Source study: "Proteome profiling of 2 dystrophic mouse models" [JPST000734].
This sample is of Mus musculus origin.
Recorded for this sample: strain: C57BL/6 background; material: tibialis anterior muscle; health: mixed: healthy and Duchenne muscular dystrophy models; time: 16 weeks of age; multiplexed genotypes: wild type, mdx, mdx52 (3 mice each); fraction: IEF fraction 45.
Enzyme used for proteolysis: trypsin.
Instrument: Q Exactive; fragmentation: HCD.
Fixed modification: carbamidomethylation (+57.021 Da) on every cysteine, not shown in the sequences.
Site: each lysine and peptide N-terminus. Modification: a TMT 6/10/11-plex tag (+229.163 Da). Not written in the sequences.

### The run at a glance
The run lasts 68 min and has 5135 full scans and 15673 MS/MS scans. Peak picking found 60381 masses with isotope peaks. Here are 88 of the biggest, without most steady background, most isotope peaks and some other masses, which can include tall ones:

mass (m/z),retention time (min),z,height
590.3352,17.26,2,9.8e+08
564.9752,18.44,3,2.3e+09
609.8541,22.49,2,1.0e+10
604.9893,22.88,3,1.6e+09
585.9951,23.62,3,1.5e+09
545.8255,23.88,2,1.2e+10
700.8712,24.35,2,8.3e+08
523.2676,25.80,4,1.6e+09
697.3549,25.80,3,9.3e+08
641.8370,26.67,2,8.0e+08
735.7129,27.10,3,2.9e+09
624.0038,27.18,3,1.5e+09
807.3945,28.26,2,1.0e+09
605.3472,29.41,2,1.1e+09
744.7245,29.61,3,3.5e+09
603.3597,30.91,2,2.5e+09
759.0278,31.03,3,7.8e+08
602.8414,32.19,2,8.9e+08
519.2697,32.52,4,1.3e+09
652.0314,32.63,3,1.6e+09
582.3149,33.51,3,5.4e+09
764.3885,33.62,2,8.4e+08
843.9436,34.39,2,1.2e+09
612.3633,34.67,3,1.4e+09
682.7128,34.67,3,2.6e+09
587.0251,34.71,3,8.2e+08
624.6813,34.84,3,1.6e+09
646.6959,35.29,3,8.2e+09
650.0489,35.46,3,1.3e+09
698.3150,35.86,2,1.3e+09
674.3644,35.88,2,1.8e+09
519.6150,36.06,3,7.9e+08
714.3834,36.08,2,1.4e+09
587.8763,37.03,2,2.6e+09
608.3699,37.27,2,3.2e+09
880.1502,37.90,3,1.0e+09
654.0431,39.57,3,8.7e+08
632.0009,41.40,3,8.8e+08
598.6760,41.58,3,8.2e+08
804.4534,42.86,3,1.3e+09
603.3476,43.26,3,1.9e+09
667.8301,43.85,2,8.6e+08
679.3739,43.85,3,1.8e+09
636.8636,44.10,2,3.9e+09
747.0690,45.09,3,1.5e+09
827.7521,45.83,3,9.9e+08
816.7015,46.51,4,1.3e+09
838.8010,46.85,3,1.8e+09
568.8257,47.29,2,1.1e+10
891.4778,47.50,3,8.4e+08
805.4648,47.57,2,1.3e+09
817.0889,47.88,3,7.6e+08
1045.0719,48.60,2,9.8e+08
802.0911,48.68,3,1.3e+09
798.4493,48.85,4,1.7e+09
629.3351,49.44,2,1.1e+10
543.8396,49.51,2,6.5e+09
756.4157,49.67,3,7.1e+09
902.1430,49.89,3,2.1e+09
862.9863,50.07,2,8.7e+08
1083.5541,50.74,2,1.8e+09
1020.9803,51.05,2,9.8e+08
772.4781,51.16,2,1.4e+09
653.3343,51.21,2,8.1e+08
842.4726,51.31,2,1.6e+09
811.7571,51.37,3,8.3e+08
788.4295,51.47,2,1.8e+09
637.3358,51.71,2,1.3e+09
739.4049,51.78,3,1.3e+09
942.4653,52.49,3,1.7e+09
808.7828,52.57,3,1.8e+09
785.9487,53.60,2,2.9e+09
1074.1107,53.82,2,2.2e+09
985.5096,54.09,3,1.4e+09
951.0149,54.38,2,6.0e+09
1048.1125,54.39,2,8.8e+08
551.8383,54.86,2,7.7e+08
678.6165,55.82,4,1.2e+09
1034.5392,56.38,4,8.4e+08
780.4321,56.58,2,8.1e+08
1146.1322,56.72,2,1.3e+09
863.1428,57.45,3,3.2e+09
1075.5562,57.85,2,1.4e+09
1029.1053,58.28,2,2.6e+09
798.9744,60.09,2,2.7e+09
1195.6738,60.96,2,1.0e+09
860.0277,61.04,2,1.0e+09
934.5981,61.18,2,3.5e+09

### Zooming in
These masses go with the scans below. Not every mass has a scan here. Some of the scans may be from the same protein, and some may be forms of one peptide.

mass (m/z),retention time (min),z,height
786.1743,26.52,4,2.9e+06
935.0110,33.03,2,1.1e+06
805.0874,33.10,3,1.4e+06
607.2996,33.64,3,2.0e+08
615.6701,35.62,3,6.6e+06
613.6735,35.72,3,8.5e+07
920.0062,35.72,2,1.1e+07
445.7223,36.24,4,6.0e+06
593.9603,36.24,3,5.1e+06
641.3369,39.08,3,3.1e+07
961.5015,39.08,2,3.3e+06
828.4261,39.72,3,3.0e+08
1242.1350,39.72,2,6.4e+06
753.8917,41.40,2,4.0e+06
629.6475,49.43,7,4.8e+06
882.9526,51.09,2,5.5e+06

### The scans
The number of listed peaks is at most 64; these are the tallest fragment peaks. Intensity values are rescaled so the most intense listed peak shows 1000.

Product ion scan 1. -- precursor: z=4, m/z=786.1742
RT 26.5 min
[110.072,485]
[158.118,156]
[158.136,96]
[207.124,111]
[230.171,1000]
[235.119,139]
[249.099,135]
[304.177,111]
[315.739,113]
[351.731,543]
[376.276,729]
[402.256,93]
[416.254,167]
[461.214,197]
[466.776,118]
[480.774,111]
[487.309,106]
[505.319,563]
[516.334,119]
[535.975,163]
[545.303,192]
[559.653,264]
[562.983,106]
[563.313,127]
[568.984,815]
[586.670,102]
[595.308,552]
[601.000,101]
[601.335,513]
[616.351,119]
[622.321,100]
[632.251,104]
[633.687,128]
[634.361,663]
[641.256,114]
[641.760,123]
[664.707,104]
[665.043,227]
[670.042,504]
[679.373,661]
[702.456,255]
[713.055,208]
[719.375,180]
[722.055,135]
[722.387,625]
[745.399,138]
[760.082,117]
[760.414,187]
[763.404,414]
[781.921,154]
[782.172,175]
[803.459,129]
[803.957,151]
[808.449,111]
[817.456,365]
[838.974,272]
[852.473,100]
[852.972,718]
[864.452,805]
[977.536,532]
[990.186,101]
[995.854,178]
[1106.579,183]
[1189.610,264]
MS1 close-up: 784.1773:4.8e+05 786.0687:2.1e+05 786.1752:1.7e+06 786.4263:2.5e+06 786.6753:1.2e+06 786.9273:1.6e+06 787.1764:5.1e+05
Possible sequences:
1. KDEENDSKAPPHELTEEEK | near certain
Fragment assignments: 376.276 y1 +K, 505.319 y2 +E, 634.361 y3 +E, 763.404 y4 +E, 864.452 y5 +T, 977.536 y6 +L, 1106.579 y7 +E, 622.321 y8^2 +H, 719.375 y10^2 +PP, 702.456 b2 +KD, 351.731 b2^2, 416.254 b3^2 +E, 480.774 b4^2 +E, 1189.610 b6 +ND, 595.308 b6^2, 817.456 b8^2 +SK, 545.303 b8^3, 852.972 b9^2 +A, 568.984 b9^3, 601.335 b10^3 +P, 633.687 b11^3 +P, 679.373 b12^3 +H, 722.387 b13^3 +E, 760.082 b14^3 +L, 487.309 y2-H2O, 616.351 y3-H2O, 745.399 y4-H2O, 808.449 b8-H2O^2, 781.921 parent-NH3^4, 207.124 internal PH-CO, 235.119 internal PH, 461.214 internal PPHE, 516.334 internal SKA, 110.072 imm H, 230.171 whole tag, 760.414 b14^3 isotope, 782.172 parent-NH3^4 isotope

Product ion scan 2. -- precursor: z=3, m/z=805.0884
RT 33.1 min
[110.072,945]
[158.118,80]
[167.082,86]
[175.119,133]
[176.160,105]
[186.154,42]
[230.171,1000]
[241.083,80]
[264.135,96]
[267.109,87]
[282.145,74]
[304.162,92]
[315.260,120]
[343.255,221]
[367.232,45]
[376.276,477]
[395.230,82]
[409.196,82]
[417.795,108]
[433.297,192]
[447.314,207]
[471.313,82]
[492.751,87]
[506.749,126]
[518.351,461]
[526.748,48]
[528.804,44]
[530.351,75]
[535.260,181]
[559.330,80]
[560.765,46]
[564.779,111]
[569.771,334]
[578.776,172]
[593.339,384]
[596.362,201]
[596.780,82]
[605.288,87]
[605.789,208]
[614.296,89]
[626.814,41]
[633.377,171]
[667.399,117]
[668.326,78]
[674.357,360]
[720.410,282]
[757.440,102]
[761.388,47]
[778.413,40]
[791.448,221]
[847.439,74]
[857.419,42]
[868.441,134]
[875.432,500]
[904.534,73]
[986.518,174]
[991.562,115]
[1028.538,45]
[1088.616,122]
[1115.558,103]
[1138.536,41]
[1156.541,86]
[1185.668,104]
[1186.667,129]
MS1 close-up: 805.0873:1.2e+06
Possible sequences:
1. ISEDSNHGSAPPSLASDAAK as its M+1 isotope | near certain
Fragment assignments: 376.276 y1 +K, 447.314 y2 +A, 518.351 y3 +A, 633.377 y4 +D, 720.410 y5 +S, 791.448 y6 +A, 904.534 y7 +L, 991.562 y8 +S, 1088.616 y9 +P, 1185.668 y10 +P, 593.339 y10^2, 343.255 b1 +I, 559.330 b3 +SE, 674.357 b4 +D, 761.388 b5 +S, 875.432 b6 +N, 506.749 b7^2 +H, 535.260 b8^2 +G, 1156.541 b9 +S, 578.776 b9^2, 614.296 b10^2 +A, 857.419 b6-H2O, 526.748 b8-NH3^2, 1138.536 b9-H2O, 569.771 b9-H2O^2, 605.288 b10-H2O^2, 315.260 a1, 847.439 a6, 264.135 internal PPS-H2O, 282.145 internal PPS, 395.230 internal PPSL, 110.072 imm H, 230.171 whole tag, 605.789 b10-H2O^2 isotope, 1186.667 y10 isotope

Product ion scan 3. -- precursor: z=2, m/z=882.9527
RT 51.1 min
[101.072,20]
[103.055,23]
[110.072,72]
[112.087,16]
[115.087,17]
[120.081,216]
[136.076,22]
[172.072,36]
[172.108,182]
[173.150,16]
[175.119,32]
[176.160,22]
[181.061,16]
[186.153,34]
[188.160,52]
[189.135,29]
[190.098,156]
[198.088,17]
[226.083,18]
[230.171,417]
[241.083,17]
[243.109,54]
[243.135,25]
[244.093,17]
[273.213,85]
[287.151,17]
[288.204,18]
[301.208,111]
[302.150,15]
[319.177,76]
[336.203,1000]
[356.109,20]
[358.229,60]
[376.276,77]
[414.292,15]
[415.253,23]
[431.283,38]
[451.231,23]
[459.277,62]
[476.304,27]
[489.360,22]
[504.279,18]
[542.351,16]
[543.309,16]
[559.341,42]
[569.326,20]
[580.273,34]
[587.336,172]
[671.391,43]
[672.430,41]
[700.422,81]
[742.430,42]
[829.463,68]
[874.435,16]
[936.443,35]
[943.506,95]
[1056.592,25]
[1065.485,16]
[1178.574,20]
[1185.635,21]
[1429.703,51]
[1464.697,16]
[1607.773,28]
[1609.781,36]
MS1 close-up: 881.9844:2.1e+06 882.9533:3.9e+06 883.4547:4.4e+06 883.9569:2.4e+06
Possible sequences: unidentified

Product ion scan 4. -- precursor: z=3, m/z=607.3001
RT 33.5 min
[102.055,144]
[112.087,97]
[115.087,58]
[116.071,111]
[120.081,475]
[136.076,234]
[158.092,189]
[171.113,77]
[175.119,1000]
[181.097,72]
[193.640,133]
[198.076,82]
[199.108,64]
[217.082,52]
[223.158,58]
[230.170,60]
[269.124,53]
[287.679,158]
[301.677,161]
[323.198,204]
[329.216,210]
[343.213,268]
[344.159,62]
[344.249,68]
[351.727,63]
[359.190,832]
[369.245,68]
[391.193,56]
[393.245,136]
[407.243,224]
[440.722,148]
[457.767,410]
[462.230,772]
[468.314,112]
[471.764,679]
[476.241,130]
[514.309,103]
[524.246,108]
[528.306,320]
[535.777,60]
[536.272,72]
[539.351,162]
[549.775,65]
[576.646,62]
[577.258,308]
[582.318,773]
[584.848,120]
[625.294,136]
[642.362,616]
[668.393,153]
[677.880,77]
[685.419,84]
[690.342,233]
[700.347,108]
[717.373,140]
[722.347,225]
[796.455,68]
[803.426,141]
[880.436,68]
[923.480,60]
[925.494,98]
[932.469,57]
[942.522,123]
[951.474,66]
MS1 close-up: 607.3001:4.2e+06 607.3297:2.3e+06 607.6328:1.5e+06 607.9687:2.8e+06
Possible sequences: no reliable match

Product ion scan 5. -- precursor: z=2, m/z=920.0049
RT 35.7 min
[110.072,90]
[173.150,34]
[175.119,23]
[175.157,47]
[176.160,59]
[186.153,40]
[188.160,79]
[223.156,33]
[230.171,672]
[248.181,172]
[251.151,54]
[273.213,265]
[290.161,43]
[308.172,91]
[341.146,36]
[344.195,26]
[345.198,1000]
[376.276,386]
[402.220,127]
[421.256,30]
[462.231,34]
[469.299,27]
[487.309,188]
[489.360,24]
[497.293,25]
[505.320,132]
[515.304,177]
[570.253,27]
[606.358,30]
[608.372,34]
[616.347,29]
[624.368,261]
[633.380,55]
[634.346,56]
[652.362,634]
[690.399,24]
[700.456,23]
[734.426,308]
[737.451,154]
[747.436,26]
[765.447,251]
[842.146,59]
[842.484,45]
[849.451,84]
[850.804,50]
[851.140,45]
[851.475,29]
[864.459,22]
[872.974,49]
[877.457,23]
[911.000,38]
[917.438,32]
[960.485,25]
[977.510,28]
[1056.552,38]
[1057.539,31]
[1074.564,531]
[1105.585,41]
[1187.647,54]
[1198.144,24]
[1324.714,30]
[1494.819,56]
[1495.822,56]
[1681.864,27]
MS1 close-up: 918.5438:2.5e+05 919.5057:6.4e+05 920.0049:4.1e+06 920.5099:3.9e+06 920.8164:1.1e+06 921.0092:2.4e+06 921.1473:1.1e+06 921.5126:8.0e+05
Possible sequences:
1. N[+0.9840]GLHLPQDTQEK | near certain
Fragment assignments: 376.276 y1 +K, 505.320 y2 +E, 633.380 y3 +Q, 734.426 y4 +T, 849.451 y5 +D, 977.510 y6 +Q, 1074.564 y7 +P, 1187.647 y8 +L, 1324.714 y9 +H, 1494.819 y11 +GL, 345.198 b1 +N[+0.9840], 402.220 b2 +G, 515.304 b3 +L, 652.362 b4 +H, 765.447 b5 +L, 1105.585 b8 +PQD, 616.347 y3-NH3, 960.485 y6-NH3, 1056.552 y7-H2O, 1057.539 y7-NH3, 497.293 b3-H2O, 634.346 b4-H2O, 747.436 b5-H2O, 487.309 a3, 624.368 a4, 737.451 a5, 911.000 parent-H2O^2, 223.156 internal LH-CO, 251.151 internal LH, 308.172 internal GLH, 341.146 internal PQD, 421.256 internal GLHL, 570.253 internal PQDTQ, 110.072 imm H, 230.171 whole tag, 1495.822 y11 isotope

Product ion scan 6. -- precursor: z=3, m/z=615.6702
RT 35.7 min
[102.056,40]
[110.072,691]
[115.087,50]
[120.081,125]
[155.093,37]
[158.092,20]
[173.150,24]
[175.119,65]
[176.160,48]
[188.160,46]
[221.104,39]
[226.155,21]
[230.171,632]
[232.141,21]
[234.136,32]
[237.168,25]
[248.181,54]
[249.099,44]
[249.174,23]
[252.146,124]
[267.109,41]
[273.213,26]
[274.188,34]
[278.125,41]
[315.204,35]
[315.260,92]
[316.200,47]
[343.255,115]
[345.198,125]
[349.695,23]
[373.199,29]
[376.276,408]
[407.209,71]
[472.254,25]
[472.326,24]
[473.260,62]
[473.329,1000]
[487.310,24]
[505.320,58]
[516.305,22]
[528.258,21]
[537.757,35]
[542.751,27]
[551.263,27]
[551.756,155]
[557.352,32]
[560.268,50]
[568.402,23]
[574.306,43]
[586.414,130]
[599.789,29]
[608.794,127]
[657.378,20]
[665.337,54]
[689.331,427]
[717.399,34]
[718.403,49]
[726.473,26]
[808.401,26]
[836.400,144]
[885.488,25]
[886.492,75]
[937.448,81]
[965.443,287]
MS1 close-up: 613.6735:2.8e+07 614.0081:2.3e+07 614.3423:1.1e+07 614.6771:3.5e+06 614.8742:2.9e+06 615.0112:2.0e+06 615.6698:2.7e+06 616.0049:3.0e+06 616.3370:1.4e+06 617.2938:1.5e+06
Possible sequences:
1. DQTDFEHRIPK as its M+1 isotope | very likely
Fragment assignments: 376.276 y1 +K, 473.329 y2 +P, 237.168 y2^2, 586.414 y3 +I, 345.198 b1 +D, 473.260 b2 +Q, 574.306 b3 +T, 689.331 b4 +D, 836.400 b5 +F, 965.443 b6 +E, 551.756 b7^2 +H, 568.402 y3-H2O, 542.751 b7-H2O^2, 808.401 a5, 937.448 a6, 249.099 internal EH-H2O, 267.109 internal EH, 102.056 imm E, 110.072 imm H, 120.081 imm F, 230.171 whole tag

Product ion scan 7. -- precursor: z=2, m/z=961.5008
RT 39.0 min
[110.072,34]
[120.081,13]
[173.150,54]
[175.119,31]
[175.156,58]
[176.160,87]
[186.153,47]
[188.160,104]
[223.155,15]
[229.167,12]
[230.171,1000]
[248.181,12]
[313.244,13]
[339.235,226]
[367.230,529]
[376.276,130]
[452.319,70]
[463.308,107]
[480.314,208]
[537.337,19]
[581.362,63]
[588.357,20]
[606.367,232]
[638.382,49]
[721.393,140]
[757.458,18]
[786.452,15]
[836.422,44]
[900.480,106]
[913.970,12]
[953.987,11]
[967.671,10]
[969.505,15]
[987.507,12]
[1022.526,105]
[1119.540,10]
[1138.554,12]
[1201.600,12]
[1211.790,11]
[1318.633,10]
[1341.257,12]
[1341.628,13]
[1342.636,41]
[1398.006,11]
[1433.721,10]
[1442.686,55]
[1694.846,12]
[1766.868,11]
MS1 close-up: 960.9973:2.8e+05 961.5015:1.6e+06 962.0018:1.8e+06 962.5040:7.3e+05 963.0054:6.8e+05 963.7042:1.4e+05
Possible sequences:
1. HITGFDSVDDE[+14.0157]SK | very likely
Fragment assignments: 376.276 y1 +K, 463.308 y2 +S, 606.367 y3 +E[+14.0157], 721.393 y4 +D, 836.422 y5 +D, 1022.526 y7 +SV, 1341.628 y10 +GFD, 1442.686 y11 +T, 367.230 b1 +H, 480.314 b2 +I, 581.362 b3 +T, 638.382 b4 +G, 900.480 b6 +FD, 987.507 b7 +S, 1201.600 b9 +VD, 588.357 y3-H2O, 1119.540 y8-H2O, 969.505 b7-H2O, 339.235 a1, 452.319 a2, 110.072 imm H, 120.081 imm F, 230.171 whole tag

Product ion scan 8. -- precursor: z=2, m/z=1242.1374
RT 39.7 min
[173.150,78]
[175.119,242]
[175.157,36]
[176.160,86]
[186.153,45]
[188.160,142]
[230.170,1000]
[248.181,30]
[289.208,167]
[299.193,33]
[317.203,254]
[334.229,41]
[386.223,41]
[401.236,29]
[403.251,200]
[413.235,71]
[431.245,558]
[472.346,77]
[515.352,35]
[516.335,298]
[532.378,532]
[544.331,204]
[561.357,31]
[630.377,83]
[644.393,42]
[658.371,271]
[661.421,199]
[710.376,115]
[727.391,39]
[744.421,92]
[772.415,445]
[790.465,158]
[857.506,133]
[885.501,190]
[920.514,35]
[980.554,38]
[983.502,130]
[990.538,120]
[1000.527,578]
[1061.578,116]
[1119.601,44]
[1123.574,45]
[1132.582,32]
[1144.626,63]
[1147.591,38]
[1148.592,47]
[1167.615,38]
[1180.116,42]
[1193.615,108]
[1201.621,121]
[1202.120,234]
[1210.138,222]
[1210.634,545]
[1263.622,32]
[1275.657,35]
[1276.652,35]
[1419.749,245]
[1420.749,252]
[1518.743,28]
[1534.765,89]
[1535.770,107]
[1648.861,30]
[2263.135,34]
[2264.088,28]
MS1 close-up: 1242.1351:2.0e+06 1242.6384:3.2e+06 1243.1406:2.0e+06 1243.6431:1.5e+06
Possible sequences:
1. SNLNNIDFQM[+15.9949]AAEEEKR | near certain
Fragment assignments: 175.119 y1 +R, 532.378 y2 +K, 661.421 y3 +E, 790.465 y4 +E, 990.538 y6 +AE, 1061.578 y7 +A, 317.203 b1 +S, 431.245 b2 +N, 544.331 b3 +L, 658.371 b4 +N, 772.415 b5 +N, 885.501 b6 +I, 1000.527 b7 +D, 1147.591 b8 +F, 1275.657 b9 +Q, 515.352 y2-NH3, 644.393 y3-NH3, 1419.749 y10-CH4SO, 1534.765 y11-CH4SO, 413.235 b2-H2O, 983.502 b7-NH3, 289.208 a1, 403.251 a2, 516.335 a3, 630.377 a4, 744.421 a5, 857.506 a6, 1119.601 a8, 1210.138 parent-CH4SO^2, 230.170 whole tag, 1148.592 b8 isotope, 1210.634 parent-CH4SO^2 isotope, 1276.652 b9 isotope, 1420.749 y10-CH4SO isotope, 1535.770 y11-CH4SO isotope

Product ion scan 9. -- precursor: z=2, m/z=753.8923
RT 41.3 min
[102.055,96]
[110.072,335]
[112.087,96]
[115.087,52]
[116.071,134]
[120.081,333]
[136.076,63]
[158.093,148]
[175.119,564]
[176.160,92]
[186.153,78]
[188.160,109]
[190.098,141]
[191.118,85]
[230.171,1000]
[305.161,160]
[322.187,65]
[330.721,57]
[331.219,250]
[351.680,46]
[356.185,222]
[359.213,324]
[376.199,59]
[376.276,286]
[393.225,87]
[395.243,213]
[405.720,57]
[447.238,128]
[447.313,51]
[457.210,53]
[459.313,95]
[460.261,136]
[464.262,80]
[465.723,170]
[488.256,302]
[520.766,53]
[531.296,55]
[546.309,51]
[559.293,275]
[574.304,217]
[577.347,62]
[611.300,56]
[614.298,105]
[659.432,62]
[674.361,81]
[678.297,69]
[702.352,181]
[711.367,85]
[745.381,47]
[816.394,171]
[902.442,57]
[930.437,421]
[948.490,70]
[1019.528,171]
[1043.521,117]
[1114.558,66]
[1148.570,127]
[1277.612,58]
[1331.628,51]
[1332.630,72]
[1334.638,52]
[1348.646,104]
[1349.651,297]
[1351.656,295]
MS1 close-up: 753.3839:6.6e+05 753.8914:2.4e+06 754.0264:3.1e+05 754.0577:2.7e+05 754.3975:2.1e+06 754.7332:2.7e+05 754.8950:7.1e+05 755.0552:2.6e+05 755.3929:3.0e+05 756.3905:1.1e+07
Possible sequences:
1. EEAE[+14.0157]NNLAAFR | very likely
Fragment assignments: 175.119 y1 +R, 322.187 y2 +F, 393.225 y3 +A, 464.262 y4 +A, 577.347 y5 +L, 948.490 y8 +E[+14.0157]NN, 1019.528 y9 +A, 1148.570 y10 +E, 359.213 b1 +E, 488.256 b2 +E, 559.293 b3 +A, 702.352 b4 +E[+14.0157], 816.394 b5 +N, 930.437 b6 +N, 1043.521 b7 +L, 1114.558 b8 +A, 158.093 y1-NH3, 305.161 y2-NH3, 376.199 y3-NH3, 447.238 y4-NH3, 674.361 y6-NH3, 331.219 a1, 460.261 a2, 531.296 a3, 902.442 a6, 745.381 parent-NH3^2, 102.055 imm E, 112.087 imm R-NH3, 120.081 imm F, 230.171 whole tag

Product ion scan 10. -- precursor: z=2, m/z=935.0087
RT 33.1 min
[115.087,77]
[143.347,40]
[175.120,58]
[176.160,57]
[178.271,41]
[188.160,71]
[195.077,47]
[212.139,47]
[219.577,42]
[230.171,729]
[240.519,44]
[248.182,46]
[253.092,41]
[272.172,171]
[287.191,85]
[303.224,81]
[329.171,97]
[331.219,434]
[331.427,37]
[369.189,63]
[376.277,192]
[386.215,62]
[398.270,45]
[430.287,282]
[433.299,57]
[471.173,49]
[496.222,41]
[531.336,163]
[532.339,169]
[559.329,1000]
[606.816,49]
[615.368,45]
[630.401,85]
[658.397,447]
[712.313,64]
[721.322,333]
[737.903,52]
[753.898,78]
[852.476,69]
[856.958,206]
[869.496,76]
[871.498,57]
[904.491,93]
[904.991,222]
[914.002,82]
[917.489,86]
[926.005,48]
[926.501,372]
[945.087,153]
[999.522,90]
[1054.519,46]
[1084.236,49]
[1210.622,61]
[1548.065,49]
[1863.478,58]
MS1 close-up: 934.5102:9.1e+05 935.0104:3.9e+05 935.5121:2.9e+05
Possible sequences:
1. TVEVPEDEVVRNPR as its M+1 isotope | near certain
Fragment assignments: 175.120 y1 +R, 272.172 y2 +P, 386.215 y3 +N, 869.496 y7, 1210.622 y10 +PED, 331.219 b1 +T, 430.287 b2 +V, 559.329 b3 +E, 658.397 b4 +V, 999.522 b7 +PED, 369.189 y3-NH3, 852.476 y7-NH3, 303.224 a1, 531.336 a3, 630.401 a4, 471.173 internal PEDE, 230.171 whole tag, 532.339 a3 isotope

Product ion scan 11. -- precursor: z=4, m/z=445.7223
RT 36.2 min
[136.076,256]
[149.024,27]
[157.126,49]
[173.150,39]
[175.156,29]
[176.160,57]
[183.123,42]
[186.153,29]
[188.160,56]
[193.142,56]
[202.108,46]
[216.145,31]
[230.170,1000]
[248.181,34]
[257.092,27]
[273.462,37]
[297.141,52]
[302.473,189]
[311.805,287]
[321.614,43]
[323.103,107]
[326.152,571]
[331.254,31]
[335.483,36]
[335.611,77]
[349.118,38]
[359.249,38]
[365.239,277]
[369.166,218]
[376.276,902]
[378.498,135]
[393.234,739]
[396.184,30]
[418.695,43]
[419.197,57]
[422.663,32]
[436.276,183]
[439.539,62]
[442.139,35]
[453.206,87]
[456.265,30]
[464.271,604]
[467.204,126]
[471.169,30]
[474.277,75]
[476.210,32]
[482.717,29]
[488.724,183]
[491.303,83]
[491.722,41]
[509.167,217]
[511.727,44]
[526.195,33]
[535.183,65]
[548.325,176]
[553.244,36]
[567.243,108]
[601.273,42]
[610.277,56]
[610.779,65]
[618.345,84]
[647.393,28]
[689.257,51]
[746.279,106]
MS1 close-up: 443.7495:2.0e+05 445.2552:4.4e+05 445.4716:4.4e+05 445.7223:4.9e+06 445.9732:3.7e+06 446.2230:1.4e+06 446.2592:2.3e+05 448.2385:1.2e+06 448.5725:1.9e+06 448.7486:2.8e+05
Possible sequences:
1. YAPGYNAEVGDK, carrying a calcium ion in place of two protons (+37.947 Da) at an undetermined site | very likely
Fragment assignments: 376.276 y1 +K, 491.303 y2 +D, 548.325 y3 +G, 647.393 y4 +V, 610.277 y9^2, 393.234 b1 +Y, 464.271 b2 +A, 618.345 b4 +PG, 359.249 y1-NH3, 474.277 y2-NH3, 491.722 y7-NH3^2, 601.273 y9-H2O^2, 365.239 a1, 436.276 a2, 136.076 imm Y, 230.170 whole tag, 610.779 y9^2 isotope

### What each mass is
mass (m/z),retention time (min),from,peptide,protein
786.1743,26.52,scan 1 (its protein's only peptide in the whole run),KDEENDSKAPPHELTEEEK,Dync1i2 (rests on one peptide)
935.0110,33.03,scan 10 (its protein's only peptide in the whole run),TVEVPEDEVVRNPR as its M+1 isotope,Mtdh (rests on one peptide)
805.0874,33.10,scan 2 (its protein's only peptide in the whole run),ISEDSNHGSAPPSLASDAAK as its M+1 isotope,Plcb1 (rests on one peptide)
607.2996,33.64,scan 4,not assigned,-
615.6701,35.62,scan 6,DQTDFEHRIPK as its M+1 isotope,Pfkm
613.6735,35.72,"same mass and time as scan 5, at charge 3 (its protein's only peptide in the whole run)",N[+0.9840]GLHLPQDTQEK,Thop1 (rests on one peptide)
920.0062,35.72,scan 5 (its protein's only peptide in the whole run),N[+0.9840]GLHLPQDTQEK,Thop1 (rests on one peptide)
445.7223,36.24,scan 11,"YAPGYNAEVGDK and a calcium ion in place of two protons (+37.947 Da), position not fixed by the fragments",Ndufa10
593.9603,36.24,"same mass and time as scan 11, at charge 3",YAPGYNAEVGDK with a calcium ion in place of two protons (+37.947 Da) (unlocalised),Ndufa10
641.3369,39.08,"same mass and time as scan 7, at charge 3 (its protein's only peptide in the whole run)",HITGFDSVDDE[+14.0157]SK,Ampd1 (rests on one peptide)
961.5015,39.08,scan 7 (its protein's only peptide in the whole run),HITGFDSVDDE[+14.0157]SK,Ampd1 (rests on one peptide)
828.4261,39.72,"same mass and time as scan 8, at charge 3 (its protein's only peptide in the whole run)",SNLNNIDFQM[+15.9949]AAEEEKR,Adsl (rests on one peptide)
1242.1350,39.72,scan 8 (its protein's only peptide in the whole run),SNLNNIDFQM[+15.9949]AAEEEKR,Adsl (rests on one peptide)
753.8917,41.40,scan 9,EEAE[+14.0157]NNLAAFR,Des
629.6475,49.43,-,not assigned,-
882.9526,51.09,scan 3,not assigned,-